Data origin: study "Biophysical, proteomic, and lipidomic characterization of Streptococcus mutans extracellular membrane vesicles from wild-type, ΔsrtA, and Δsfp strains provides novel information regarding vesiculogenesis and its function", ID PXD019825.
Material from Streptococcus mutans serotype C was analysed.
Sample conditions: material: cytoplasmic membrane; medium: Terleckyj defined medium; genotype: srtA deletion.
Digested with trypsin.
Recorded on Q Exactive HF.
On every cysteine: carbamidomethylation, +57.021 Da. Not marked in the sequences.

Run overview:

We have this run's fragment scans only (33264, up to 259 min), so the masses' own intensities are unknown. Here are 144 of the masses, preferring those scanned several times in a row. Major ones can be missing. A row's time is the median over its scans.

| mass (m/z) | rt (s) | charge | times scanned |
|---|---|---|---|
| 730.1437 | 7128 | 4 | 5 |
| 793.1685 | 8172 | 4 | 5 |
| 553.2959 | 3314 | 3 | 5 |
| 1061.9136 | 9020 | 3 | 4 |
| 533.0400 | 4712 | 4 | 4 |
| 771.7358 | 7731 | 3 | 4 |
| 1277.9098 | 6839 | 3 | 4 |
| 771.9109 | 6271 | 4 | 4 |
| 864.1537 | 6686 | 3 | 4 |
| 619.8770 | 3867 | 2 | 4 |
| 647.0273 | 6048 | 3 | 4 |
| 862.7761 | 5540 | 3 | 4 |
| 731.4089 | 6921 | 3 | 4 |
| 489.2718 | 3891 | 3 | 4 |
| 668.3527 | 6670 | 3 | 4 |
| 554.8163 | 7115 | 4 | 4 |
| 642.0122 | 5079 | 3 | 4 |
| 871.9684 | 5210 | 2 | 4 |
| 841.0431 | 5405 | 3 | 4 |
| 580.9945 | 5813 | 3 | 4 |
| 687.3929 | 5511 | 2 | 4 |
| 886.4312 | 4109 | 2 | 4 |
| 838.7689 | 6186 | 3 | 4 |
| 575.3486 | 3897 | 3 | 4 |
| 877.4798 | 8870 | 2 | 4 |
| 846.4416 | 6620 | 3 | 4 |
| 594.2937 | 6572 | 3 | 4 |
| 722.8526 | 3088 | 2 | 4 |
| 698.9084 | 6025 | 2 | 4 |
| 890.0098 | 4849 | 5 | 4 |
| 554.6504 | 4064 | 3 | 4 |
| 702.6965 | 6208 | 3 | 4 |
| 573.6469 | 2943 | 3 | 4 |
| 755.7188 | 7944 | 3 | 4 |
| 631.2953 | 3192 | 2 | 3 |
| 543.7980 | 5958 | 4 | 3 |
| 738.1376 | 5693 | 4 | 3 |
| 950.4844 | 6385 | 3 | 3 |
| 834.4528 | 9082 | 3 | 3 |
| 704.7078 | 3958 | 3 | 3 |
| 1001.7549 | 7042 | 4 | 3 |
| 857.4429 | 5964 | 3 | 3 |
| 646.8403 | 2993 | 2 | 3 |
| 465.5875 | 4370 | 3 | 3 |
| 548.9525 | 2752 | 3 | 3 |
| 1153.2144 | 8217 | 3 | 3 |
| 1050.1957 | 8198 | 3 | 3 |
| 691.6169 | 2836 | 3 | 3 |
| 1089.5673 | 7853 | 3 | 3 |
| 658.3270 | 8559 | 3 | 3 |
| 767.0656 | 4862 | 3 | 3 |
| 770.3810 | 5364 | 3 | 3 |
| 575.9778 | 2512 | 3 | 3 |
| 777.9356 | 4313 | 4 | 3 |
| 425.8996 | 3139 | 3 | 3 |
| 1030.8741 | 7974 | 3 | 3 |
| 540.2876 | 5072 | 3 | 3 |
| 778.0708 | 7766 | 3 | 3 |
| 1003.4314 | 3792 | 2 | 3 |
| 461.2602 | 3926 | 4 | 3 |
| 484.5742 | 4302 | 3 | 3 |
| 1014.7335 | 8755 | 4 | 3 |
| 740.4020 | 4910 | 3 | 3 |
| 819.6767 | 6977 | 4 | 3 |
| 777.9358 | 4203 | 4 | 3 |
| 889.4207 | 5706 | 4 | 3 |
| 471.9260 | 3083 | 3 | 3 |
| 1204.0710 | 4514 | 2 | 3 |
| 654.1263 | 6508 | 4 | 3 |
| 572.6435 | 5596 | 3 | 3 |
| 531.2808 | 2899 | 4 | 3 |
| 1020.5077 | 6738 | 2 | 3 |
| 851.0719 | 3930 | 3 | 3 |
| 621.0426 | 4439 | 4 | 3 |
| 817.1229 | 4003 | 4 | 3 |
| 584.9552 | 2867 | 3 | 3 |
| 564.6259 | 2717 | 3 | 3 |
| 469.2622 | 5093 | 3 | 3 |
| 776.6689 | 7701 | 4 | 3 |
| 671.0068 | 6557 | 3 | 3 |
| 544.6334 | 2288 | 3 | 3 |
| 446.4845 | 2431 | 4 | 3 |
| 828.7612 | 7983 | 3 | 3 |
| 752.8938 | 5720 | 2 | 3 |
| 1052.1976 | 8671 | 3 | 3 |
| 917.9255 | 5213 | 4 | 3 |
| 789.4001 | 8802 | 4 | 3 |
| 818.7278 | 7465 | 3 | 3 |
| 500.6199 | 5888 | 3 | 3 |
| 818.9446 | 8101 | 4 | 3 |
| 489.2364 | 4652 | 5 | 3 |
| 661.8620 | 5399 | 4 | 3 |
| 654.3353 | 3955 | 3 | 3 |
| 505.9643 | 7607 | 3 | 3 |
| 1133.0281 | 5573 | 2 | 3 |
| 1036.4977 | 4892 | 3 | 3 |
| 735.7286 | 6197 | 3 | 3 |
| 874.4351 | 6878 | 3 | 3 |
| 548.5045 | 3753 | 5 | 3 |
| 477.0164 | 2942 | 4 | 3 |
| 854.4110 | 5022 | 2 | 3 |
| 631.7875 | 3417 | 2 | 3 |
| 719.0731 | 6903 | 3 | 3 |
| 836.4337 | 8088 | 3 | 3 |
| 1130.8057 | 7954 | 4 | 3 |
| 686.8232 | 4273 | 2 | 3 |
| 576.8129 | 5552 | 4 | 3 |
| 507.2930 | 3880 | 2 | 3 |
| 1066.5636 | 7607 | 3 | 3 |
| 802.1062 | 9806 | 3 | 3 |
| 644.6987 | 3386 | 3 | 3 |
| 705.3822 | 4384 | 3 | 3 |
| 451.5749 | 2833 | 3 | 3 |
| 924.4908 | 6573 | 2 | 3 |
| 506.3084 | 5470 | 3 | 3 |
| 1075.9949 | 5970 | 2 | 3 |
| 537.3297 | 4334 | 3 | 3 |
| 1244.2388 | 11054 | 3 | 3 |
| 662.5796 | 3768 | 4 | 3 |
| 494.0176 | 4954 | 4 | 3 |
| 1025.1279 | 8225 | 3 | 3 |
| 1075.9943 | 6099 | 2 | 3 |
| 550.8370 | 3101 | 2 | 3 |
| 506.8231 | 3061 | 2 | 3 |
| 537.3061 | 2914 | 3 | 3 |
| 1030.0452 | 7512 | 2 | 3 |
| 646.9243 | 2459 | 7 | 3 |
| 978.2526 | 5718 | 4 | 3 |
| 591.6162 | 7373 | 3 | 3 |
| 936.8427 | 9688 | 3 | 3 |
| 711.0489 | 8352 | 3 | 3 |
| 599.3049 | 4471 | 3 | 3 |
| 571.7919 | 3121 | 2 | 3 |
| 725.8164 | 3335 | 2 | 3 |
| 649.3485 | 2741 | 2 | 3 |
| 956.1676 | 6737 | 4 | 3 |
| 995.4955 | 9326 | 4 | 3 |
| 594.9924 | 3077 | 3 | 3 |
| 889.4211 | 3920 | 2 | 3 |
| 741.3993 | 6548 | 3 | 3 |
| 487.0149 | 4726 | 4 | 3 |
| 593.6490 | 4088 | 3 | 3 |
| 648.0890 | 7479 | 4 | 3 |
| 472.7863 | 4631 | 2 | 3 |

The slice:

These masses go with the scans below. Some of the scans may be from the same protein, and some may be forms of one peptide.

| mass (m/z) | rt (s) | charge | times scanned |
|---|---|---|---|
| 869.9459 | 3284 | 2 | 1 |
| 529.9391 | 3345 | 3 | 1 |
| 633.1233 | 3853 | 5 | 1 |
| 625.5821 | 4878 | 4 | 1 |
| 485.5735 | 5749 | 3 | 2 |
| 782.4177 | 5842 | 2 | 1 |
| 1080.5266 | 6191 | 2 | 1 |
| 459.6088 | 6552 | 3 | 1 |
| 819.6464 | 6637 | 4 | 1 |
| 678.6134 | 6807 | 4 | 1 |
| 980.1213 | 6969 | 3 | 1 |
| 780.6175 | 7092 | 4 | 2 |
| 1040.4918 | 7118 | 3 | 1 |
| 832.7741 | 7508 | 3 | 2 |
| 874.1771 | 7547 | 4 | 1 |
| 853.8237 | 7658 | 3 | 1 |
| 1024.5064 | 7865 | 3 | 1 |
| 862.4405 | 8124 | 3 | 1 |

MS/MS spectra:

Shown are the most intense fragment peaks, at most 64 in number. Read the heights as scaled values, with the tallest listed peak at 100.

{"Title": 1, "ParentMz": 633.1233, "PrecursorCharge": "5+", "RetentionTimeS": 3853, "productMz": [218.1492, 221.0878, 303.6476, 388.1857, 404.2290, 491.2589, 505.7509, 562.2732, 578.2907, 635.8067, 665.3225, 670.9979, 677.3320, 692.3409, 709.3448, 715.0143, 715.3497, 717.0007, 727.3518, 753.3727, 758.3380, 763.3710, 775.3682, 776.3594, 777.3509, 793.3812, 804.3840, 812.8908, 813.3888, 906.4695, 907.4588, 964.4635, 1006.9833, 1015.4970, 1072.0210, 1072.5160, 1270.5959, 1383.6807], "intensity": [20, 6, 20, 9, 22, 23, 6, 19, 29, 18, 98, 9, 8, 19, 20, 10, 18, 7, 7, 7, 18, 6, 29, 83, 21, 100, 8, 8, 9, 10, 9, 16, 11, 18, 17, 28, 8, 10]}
Annotated peaks: 218.1492 = y2, 404.2290 = y3, 491.2589 = y4, 578.2907 = y5, 665.3225 = y6, 793.3812 = y7, 906.4695 = y8, 562.2732 = b10(2+), 1270.5959 = b11, 635.8067 = b11(2+), 1383.6807 = b12, 692.3409 = b12(2+), 964.4635 = b17(2+), 1072.0210 = b19(2+), 715.0143 = b19(3+), 775.3682 = y7-H2O, 776.3594 = y7-NH3, 388.1857 = y7-H2O(2+), 715.3497 = b19(3+) 13C, 1072.5160 = b19(2+) 13C
Hits:
  IGISKEEHDNFIKNSSQTNLLQSSSWAK - fairly confident, 90%
From: Peptidoglycan branched peptide synthesis protein MurM (murM, Q8DV07)

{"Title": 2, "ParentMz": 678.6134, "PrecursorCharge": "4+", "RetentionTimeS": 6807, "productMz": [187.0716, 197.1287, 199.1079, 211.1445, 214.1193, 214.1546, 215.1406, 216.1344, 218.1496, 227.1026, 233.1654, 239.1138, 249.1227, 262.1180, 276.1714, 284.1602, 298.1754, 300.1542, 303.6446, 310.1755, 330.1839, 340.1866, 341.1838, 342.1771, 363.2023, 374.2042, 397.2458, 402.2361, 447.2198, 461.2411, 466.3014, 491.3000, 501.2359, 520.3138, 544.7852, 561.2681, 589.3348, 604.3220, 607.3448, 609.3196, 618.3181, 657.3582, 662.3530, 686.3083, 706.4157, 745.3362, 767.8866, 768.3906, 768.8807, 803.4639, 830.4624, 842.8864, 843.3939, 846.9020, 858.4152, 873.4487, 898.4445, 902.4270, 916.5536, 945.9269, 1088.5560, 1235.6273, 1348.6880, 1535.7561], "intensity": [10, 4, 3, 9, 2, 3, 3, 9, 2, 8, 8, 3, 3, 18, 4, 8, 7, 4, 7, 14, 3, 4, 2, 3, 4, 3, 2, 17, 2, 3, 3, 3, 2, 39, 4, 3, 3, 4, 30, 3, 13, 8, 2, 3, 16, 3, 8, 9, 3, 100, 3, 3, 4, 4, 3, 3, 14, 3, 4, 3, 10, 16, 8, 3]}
Annotated peaks: 310.1755 = y2, 520.3138 = y4, 607.3448 = y5, 706.4157 = y6, 803.4639 = y7, 402.2361 = y7(2+), 916.5536 = y8, 589.3348 = y10(2+), 216.1344 = b2, 363.2023 = b3, 491.3000 = b4, 1088.5560 = b9, 544.7852 = b9(2+), 1235.6273 = b10, 618.3181 = b10(2+), 767.8866 = b13(2+), 898.4445 = b15(2+), 199.1079 = b2-NH3, 609.3196 = b10-H2O(2+), 187.0716 = int. GE, 197.1287 = int. PV, 211.1445 = int. LP, 227.1026 = int. PE, 262.1180 = int. FN, 276.1714 = int. KF, 284.1602 = int. PVS, 298.1754 = int. SPL, 300.1542 = int. IGE, 340.1866 = int. PEI, 374.2042 = int. PLY, 397.2458 = int. LPVS, 447.2198 = int. EFIG, 461.2411 = int. SPLY, 657.3582 = int. PVSPLY, 745.3362 = int. PEIEEF, 768.3906 = b13(2+) 13C
Hits:
  SKFKPEIEEFIGEFNLPVSPLYK - confident, 99%
From: Peptidoglycan branched peptide synthesis protein MurM (murM, Q8DV07)

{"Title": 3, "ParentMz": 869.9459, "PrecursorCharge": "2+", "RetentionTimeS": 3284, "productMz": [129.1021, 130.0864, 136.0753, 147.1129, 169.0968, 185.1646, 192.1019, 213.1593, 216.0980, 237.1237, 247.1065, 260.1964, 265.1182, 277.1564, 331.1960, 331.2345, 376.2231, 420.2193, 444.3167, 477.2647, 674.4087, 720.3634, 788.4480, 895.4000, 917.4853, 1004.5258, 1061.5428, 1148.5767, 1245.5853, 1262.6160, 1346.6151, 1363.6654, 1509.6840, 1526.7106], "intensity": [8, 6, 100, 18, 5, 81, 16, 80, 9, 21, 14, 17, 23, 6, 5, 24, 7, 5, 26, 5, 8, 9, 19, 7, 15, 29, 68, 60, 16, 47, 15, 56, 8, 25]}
Annotated peaks: 147.1129 = y1, 260.1964 = y2, 331.2345 = y3, 444.3167 = y4, 674.4087 = y6, 788.4480 = y7, 917.4853 = y8, 1004.5258 = y9, 1061.5428 = y10, 1148.5767 = y11, 1262.6160 = y12, 1363.6654 = y13, 1526.7106 = y14, 213.1593 = b2, 376.2231 = b3, 477.2647 = b4, 129.1021 = y1-H2O, 130.0864 = y1-NH3, 1245.5853 = y12-NH3, 1509.6840 = y14-NH3, 185.1646 = a2, 216.0980 = int. TN, 237.1237 = int. YT-CO, 247.1065 = int. YT-H2O, 265.1182 = int. YT, 277.1564 = int. LY, 136.0753 = immonium Y
Hits:
  VLYTNSGSENTELALK - confident, 99%
From: Aminotransferase (SMU_376, Q8DVT9)

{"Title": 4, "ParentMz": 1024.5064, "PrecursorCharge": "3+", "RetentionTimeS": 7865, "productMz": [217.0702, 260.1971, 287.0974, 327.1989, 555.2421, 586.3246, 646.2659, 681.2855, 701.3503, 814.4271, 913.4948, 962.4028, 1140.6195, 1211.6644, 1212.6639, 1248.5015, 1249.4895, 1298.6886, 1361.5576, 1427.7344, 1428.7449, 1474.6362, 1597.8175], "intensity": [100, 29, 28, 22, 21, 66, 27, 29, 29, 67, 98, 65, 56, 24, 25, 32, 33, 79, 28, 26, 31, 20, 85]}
Annotated peaks: 260.1971 = y2, 586.3246 = y4, 701.3503 = y5, 814.4271 = y6, 913.4948 = y7, 1140.6195 = y9, 1211.6644 = y10, 1298.6886 = y11, 1427.7344 = y12, 1597.8175 = y14, 646.2659 = b5, 962.4028 = b8, 1248.5015 = b11, 1361.5576 = b12, 681.2855 = b12(2+), 1474.6362 = b13, 287.0974 = int. N(deam)GN, 327.1989 = int. NIV, 555.2421 = int. LDYY, 1212.6639 = y10 13C, 1428.7449 = y12 13C
Hits:
  TMEHFSTQN(deam)GNLLGLESANIVLDYYLK - leaning, 75%
  TMEHFSTQNGN(deam)LLGLESANIVLDYYLK - doubtful, 15%
From: Aminotransferase (SMU_376, Q8DVT9)

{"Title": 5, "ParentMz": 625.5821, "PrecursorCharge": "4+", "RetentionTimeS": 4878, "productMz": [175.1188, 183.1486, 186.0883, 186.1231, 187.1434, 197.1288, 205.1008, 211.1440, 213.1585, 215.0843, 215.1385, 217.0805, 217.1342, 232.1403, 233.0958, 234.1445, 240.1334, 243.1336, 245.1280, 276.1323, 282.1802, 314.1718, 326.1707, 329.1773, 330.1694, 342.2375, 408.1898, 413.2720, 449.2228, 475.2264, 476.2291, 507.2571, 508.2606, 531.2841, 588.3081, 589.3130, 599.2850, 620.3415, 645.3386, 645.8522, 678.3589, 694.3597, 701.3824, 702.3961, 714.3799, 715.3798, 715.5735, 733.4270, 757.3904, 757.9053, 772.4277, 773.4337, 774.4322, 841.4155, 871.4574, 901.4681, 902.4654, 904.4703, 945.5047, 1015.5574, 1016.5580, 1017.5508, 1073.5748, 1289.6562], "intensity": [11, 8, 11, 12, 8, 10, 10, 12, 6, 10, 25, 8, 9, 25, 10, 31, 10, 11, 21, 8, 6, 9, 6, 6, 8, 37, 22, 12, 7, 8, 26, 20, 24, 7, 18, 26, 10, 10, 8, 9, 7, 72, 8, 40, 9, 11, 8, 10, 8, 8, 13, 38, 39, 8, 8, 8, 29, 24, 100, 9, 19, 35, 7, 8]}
Annotated peaks: 234.1445 = y2, 507.2571 = y4, 620.3415 = y5, 733.4270 = y6, 945.5047 = y8, 1289.6562 = y11, 645.3386 = y11(2+), 531.2841 = b5, 694.3597 = b6, 841.4155 = b7, 245.1280 = y4-H2O(2+), 757.3904 = y13-NH3(2+), 326.1707 = int. PDI, 408.1898 = int. PFY, 599.2850 = int. PDILC
Hits:
  TGKPFYFQQLSEKPDILCLSK - fairly confident, 90%
From: Aminotransferase (SMU_376, Q8DVT9)

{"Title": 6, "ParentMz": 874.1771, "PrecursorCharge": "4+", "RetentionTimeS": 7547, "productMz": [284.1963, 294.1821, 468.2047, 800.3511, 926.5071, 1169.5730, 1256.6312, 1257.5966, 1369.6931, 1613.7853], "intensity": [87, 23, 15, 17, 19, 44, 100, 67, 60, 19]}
Annotated peaks: 294.1821 = y2, 1169.5730 = y9, 1256.6312 = y10, 1369.6931 = y11, 284.1963 = b3
Hits:
  LGIIDDDGIDHVFTGAELNELSDEEFQKVFK - tentative, 60%
  another sequence or form - tentative, 40%
From: P-type Ca(2+) transporter (SMU_723, Q8DV01), if the peptide is right

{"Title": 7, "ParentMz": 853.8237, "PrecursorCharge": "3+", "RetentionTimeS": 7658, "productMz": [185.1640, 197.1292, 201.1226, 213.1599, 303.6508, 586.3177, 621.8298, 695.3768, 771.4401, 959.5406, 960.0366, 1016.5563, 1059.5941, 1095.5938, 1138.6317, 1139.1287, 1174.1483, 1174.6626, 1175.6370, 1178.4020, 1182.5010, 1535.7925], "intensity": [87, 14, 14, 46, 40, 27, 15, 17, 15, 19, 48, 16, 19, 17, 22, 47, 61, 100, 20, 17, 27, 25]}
Annotated peaks: 695.3768 = y5, 1535.7925 = y13, 959.5406 = y16(2+), 1059.5941 = y18(2+), 1138.6317 = y20(2+), 1174.1483 = y21(2+), 213.1599 = b2, 185.1640 = a2, 201.1226 = int. SI, 1139.1287 = y20(2+) 13C
Hits:
  LVASASILIRPLPLGMTMFYIPR - fairly confident, 90%
From: Peptidoglycan branched peptide synthesis protein MurM (murM, Q8DV07)

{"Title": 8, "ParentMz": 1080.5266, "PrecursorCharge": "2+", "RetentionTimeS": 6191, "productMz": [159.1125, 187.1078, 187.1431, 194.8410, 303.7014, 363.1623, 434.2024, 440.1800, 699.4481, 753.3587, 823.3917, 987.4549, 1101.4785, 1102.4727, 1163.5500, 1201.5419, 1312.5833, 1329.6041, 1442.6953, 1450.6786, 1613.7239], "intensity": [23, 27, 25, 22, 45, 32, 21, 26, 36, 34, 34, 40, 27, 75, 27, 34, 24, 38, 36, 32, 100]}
Annotated peaks: 1163.5500 = y10, 1450.6786 = y12, 1613.7239 = y13, 363.1623 = b3, 434.2024 = b4
Hits:
  YQAAIYTWFATANHAFER - fairly confident, 90%
From: Peptidoglycan branched peptide synthesis protein MurM (murM, Q8DV07)

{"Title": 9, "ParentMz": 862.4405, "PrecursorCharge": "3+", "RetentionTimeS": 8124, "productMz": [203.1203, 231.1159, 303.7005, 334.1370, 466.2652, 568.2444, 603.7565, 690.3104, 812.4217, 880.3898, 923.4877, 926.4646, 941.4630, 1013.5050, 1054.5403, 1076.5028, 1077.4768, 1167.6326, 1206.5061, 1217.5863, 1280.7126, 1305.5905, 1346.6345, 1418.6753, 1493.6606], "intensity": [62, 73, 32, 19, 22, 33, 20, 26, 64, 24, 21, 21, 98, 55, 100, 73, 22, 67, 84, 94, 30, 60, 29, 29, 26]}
Annotated peaks: nothing assigned
Hits: unknown

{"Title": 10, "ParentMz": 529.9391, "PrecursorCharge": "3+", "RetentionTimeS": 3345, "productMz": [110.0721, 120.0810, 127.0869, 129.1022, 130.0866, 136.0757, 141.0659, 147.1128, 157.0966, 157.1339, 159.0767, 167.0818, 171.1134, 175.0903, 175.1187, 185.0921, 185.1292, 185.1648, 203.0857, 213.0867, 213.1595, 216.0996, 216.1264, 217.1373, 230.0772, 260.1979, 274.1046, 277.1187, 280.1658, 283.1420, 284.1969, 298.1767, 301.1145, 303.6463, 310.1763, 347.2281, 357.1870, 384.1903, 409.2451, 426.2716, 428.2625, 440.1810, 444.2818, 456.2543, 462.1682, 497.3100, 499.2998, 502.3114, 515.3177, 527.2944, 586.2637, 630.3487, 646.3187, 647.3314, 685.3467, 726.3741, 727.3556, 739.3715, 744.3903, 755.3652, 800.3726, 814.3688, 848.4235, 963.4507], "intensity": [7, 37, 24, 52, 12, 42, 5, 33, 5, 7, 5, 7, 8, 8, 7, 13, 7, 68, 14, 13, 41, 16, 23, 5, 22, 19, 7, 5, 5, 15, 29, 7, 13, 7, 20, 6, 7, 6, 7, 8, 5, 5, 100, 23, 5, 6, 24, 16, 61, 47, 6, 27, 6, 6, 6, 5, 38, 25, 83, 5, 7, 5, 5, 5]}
Annotated peaks: 147.1128 = y1, 260.1979 = y2, 347.2281 = y3, 444.2818 = y4, 515.3177 = y5, 630.3487 = y6, 744.3903 = y7, 213.1595 = b2, 284.1969 = b3, 129.1022 = y1-H2O, 130.0866 = y1-NH3, 426.2716 = y4-H2O, 497.3100 = y5-H2O, 726.3741 = y7-H2O, 185.1648 = a2, 141.0659 = int. TG-H2O, 157.0966 = int. GV, 159.0767 = int. TG, 167.0818 = int. PS-H2O, 171.1134 = int. VA, 175.0903 = int. AM-CO, 185.0921 = int. PS, 203.0857 = int. AM, 230.0772 = int. ND, 274.1046 = int. TGD, 280.1658 = int. PSL-H2O, 298.1767 = int. PSL, 301.1145 = int. NDA
Hits:
  IVAMTGDGVNDAPSLK - confident, 99%
From: P-type Ca(2+) transporter (SMU_723, Q8DV01)

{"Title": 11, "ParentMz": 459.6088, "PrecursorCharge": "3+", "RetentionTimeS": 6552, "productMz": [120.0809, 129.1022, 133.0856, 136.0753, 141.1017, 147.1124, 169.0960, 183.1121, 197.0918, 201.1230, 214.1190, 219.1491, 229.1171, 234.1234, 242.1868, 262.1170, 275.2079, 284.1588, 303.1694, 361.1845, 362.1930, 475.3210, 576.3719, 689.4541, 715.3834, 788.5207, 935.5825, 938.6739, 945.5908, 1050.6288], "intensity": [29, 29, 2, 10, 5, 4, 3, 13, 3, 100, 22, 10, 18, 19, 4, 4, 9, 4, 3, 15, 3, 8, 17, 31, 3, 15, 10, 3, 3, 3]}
Annotated peaks: 147.1124 = y1, 275.2079 = y2, 475.3210 = y4, 576.3719 = y5, 689.4541 = y6, 788.5207 = y7, 935.5825 = y8, 229.1171 = b2, 129.1022 = y1-H2O, 201.1230 = a2, 214.1190 = int. VN, 234.1234 = int. NF-CO, 242.1868 = int. LK, 262.1170 = int. NF, 361.1845 = int. VNF, 120.0809 = immonium F
Hits:
  DLVNFVLTSLKK - confident, 99%
From: Peptidoglycan branched peptide synthesis protein MurM (murM, Q8DV07)

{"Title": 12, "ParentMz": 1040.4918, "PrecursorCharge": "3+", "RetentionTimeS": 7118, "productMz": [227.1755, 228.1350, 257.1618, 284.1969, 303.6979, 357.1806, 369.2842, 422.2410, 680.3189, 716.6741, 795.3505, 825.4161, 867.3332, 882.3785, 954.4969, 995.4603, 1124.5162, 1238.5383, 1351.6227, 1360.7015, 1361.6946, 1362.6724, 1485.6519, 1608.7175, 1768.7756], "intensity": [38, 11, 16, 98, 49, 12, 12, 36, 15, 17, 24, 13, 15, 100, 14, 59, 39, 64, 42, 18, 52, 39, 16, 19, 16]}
Annotated peaks: 422.2410 = y3, 680.3189 = y5, 795.3505 = y6, 882.3785 = y7, 995.4603 = y8, 1124.5162 = y9, 1238.5383 = y10, 1351.6227 = y11, 1608.7175 = y14, 284.1969 = b3, 227.1755 = int. II, 228.1350 = int. LN
Hits:
  LGIIDDDGIDHVFTGAELNELSDEEFQK - fairly confident, 90%
From: P-type Ca(2+) transporter (SMU_723, Q8DV01)

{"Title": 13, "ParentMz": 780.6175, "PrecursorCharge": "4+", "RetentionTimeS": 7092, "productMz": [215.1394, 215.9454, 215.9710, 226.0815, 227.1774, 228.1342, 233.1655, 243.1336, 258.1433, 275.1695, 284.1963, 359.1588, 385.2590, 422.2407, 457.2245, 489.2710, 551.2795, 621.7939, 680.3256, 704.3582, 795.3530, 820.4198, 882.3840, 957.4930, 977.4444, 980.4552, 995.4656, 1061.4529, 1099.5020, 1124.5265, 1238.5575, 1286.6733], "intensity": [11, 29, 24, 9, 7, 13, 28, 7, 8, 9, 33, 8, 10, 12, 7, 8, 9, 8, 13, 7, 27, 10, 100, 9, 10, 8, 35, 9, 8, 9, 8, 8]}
The same neutral mass as scan 12, at another charge and at about the same time. Recurring here: scan 12's b3, y3, y5, y6, y7, y8, y9 and y10.
Annotated peaks: 275.1695 = y2, 422.2407 = y3, 551.2795 = y4, 680.3256 = y5, 795.3530 = y6, 882.3840 = y7, 995.4656 = y8, 1124.5265 = y9, 1238.5575 = y10, 284.1963 = b3, 258.1433 = y2-NH3, 977.4444 = y8-H2O, 215.1394 = int. EL-CO, 227.1774 = int. II, 228.1342 = int. LN, 243.1336 = int. EL, 359.1588 = int. TGAE
Hits:
  LGIIDDDGIDHVFTGAELNELSDEEFQK - fairly confident, 90%
From: P-type Ca(2+) transporter (SMU_723, Q8DV01)

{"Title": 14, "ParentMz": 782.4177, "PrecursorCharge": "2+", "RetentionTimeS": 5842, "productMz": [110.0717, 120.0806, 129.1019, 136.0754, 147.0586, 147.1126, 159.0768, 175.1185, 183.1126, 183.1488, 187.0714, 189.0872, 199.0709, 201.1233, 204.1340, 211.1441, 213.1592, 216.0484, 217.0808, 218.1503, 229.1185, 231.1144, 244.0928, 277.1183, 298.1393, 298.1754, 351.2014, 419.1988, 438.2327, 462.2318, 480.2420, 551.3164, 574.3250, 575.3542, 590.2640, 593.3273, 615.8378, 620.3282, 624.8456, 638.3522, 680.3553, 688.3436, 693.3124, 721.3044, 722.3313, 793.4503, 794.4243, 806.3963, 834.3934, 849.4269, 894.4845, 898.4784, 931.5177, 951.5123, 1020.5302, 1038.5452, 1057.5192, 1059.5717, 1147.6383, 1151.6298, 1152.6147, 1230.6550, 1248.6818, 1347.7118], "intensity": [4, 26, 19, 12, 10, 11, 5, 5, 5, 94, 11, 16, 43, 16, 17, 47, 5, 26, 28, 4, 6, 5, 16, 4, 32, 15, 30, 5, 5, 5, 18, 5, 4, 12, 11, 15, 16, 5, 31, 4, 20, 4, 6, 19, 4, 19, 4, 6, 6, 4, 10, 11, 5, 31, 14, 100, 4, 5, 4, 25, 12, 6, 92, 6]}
Annotated peaks: 147.1126 = y1, 204.1340 = y2, 351.2014 = y3, 480.2420 = y4, 593.3273 = y5, 680.3553 = y6, 793.4503 = y7, 894.4845 = y8, 951.5123 = y9, 1038.5452 = y10, 1151.6298 = y11, 1248.6818 = y12, 624.8456 = y12(2+), 217.0808 = b2, 129.1019 = y1-H2O, 462.2318 = y4-H2O, 1020.5302 = y10-H2O, 615.8378 = y12-H2O(2+), 199.0709 = b2-H2O, 298.1393 = b3-H2O, 189.0872 = a2, 159.0768 = int. GT, 183.1126 = int. TV-H2O, 183.1488 = int. PL-CO, 201.1233 = int. TV, 211.1441 = int. PL, 277.1183 = int. EF, 298.1754 = int. TVP, 120.0806 = immonium F
Hits:
  DTVPLSGTLSLEFGK - confident, 99%
From: Peptidoglycan branched peptide synthesis protein MurM (murM, Q8DV07)

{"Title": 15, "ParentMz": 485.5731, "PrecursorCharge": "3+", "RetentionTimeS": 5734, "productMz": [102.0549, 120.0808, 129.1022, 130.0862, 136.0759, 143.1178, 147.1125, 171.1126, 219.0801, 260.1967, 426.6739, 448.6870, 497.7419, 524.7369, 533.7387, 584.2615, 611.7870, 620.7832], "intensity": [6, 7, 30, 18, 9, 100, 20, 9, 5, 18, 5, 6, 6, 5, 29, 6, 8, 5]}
Annotated peaks: nothing assigned
Hits: no peptide assigned

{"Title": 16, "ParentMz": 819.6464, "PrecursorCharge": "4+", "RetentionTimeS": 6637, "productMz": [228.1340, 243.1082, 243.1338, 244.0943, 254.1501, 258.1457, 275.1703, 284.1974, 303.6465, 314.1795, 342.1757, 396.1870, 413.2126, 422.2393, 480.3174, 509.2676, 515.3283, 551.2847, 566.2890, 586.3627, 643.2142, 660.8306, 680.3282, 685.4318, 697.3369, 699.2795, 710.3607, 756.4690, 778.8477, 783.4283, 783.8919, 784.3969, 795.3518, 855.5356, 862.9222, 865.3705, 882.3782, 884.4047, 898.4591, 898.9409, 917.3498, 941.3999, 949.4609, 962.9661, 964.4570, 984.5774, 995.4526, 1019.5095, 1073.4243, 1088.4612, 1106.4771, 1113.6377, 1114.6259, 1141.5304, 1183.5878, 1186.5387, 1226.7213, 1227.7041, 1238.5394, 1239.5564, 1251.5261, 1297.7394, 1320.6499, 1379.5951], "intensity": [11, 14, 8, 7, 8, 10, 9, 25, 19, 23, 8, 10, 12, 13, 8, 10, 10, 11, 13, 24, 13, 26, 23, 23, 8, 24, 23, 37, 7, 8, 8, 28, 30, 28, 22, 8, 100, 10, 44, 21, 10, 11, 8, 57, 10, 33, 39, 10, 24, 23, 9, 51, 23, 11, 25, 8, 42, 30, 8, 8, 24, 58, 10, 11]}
Compared with scan 12, the neutral mass is about 156.10 Da heavier. Shared peaks include scan 12's y3, y5, y6, y7, y8 and y10.
Annotated peaks: 275.1703 = y2, 422.2393 = y3, 551.2847 = y4, 680.3282 = y5, 795.3518 = y6, 882.3782 = y7, 995.4526 = y8, 1238.5394 = y10, 783.4283 = b7, 898.4591 = b8, 1183.5878 = b11, 1320.6499 = b12, 660.8306 = b12(2+), 710.3607 = b13(2+), 783.8919 = b14(2+), 862.9222 = b16(2+), 962.9661 = b18(2+), 1019.5095 = b19(2+), 258.1457 = y2-NH3, 865.3705 = y7-NH3, 1106.4771 = y9-H2O, 284.1974 = int. LGI
Hits:
  RLGIIDDDGIDHVFTGAELNELSDEEFQK - confident, 99%
From: P-type Ca(2+) transporter (SMU_723, Q8DV01)
Further peaks fit a co-eluting peptide: AGNVALEEVAVALNIR, 2+, precursor 819.96. Ions: 243.1082 = b3, 342.1757 = b4, 413.2126 = b5, 515.3283 = y4, 586.3627 = y5, 685.4318 = y6, 756.4690 = y7, 855.5356 = y8, 984.5774 = y9, 1297.7394 = y12

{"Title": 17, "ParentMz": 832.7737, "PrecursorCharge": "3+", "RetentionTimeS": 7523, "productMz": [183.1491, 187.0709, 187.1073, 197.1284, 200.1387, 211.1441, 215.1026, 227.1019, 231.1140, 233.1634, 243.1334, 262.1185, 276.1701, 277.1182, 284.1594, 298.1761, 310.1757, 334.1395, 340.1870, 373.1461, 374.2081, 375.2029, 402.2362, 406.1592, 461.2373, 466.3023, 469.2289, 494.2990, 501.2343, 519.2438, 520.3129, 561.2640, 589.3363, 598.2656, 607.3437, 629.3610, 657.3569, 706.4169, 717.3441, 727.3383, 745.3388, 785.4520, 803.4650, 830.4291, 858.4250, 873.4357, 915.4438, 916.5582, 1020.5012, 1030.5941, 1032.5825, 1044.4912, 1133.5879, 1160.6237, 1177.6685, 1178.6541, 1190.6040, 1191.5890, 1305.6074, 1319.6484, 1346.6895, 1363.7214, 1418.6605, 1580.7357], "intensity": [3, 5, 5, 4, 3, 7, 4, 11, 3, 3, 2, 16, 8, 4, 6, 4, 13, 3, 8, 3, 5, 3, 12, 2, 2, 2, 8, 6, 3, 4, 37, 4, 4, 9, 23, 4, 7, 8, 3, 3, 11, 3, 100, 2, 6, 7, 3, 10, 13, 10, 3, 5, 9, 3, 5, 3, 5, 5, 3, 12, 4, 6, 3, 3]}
Relative to scan 2, the neutral mass is about 215.13 Da lighter. The peaks in common include that scan's y2, y4, y5, y6, y7, y7(2+), y8 and y10(2+). Moved by the same mass: that scan's b4 to 276.1701 (b2 here), b9 to 873.4357 (b7 here), b10 to 1020.5012 (b8 here).
Annotated peaks: 310.1757 = y2, 520.3129 = y4, 607.3437 = y5, 706.4169 = y6, 803.4650 = y7, 402.2362 = y7(2+), 916.5582 = y8, 1030.5941 = y9, 1177.6685 = y10, 589.3363 = y10(2+), 1363.7214 = y12, 276.1701 = b2, 873.4357 = b7, 1020.5012 = b8, 1133.5879 = b9, 1190.6040 = b10, 1319.6484 = b11, 785.4520 = y7-H2O, 1160.6237 = y10-NH3, 1346.6895 = y12-NH3, 183.1491 = int. LP-CO, 187.0709 = int. GE, 187.1073 = int. VS, 197.1284 = int. PV, 211.1441 = int. LP, 227.1019 = int. PE, 243.1334 = int. EI, 262.1185 = int. FN, 277.1182 = int. EF, 284.1594 = int. PVS, 298.1761 = int. SPL, 334.1395 = int. GEF, 340.1870 = int. PEI, 374.2081 = int. PLY, 375.2029 = int. FNL, 406.1592 = int. EEF, 461.2373 = int. SPLY, 469.2289 = int. PEIE, 494.2990 = int. PVSPL, 519.2438 = int. IEEF, 657.3569 = int. PVSPLY, 745.3388 = int. PEIEEF
Hits:
  FKPEIEEFIGEFNLPVSPLYK - confident, 99%
From: Peptidoglycan branched peptide synthesis protein MurM (murM, Q8DV07)

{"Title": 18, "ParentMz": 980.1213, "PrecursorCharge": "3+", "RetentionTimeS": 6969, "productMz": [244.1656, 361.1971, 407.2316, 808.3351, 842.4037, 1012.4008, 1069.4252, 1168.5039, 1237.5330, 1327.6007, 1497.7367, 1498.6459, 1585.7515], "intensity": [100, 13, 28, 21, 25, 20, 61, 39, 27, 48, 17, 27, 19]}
Annotated peaks: 244.1656 = y2, 407.2316 = y3, 842.4037 = y7, 1327.6007 = y11, 1497.7367 = y13, 808.3351 = b7, 1012.4008 = b9, 1069.4252 = b10, 1168.5039 = b11, 1498.6459 = b15, 1237.5330 = b12-H2O
Hits:
  DSYHGTFFGGVSVSGIDQEINSSFYPK - fairly confident, 90%
From: Aminotransferase (SMU_376, Q8DVT9)

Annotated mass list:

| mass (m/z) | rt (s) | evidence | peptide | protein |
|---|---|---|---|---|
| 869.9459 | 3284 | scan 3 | VLYTNSGSENTELALK | Aminotransferase (Q8DVT9) |
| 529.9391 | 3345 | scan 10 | IVAMTGDGVNDAPSLK | P-type Ca(2+) transporter (Q8DV01) |
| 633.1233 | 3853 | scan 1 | IGISKEEHDNFIKNSSQTNLLQSSSWAK | murM |
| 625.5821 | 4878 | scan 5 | TGKPFYFQQLSEKPDILCLSK | Aminotransferase (Q8DVT9) |
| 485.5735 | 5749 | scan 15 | unassigned | - |
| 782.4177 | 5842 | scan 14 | DTVPLSGTLSLEFGK | murM |
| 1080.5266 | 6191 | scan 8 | YQAAIYTWFATANHAFER | murM |
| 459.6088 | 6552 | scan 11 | DLVNFVLTSLKK | murM |
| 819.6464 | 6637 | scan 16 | RLGIIDDDGIDHVFTGAELNELSDEEFQK | P-type Ca(2+) transporter (Q8DV01) |
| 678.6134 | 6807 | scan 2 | SKFKPEIEEFIGEFNLPVSPLYK | murM |
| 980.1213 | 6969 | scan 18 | DSYHGTFFGGVSVSGIDQEINSSFYPK | Aminotransferase (Q8DVT9) |
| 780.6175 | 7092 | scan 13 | LGIIDDDGIDHVFTGAELNELSDEEFQK | P-type Ca(2+) transporter (Q8DV01) |
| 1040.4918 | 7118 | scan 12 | LGIIDDDGIDHVFTGAELNELSDEEFQK | P-type Ca(2+) transporter (Q8DV01) |
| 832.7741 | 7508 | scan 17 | FKPEIEEFIGEFNLPVSPLYK | murM |
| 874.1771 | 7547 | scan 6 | LGIIDDDGIDHVFTGAELNELSDEEFQKVFK (uncertain) | P-type Ca(2+) transporter (Q8DV01), if the peptide is right |
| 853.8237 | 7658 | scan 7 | LVASASILIRPLPLGMTMFYIPR | murM |
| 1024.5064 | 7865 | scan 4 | TMEHFSTQN(deam)GNLLGLESANIVLDYYLK (site uncertain) | Aminotransferase (Q8DVT9) |
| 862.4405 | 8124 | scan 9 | unassigned | - |

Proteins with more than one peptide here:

- Scans 1, 2, 7, 8, 11, 14 and 17: 7 peptides of Peptidoglycan branched peptide synthesis protein MurM (murM, Q8DV07). These scans cover residues 6-33, 51-73, 83-94, 296-310, 326-343 and 366-388 of its 404 residues.
- Scans 3, 4, 5 and 18: 4 peptides of Aminotransferase (SMU_376, Q8DVT9). These scans cover residues 102-117, 136-162, 240-260 and 288-314 of its 412 residues.
- Scans 10, 12, 13 and 16: 3 peptides of P-type Ca(2+) transporter (SMU_723, Q8DV01). These scans cover residues 560-588 and 617-632 of its 893 residues. Scan 6 may belong here too.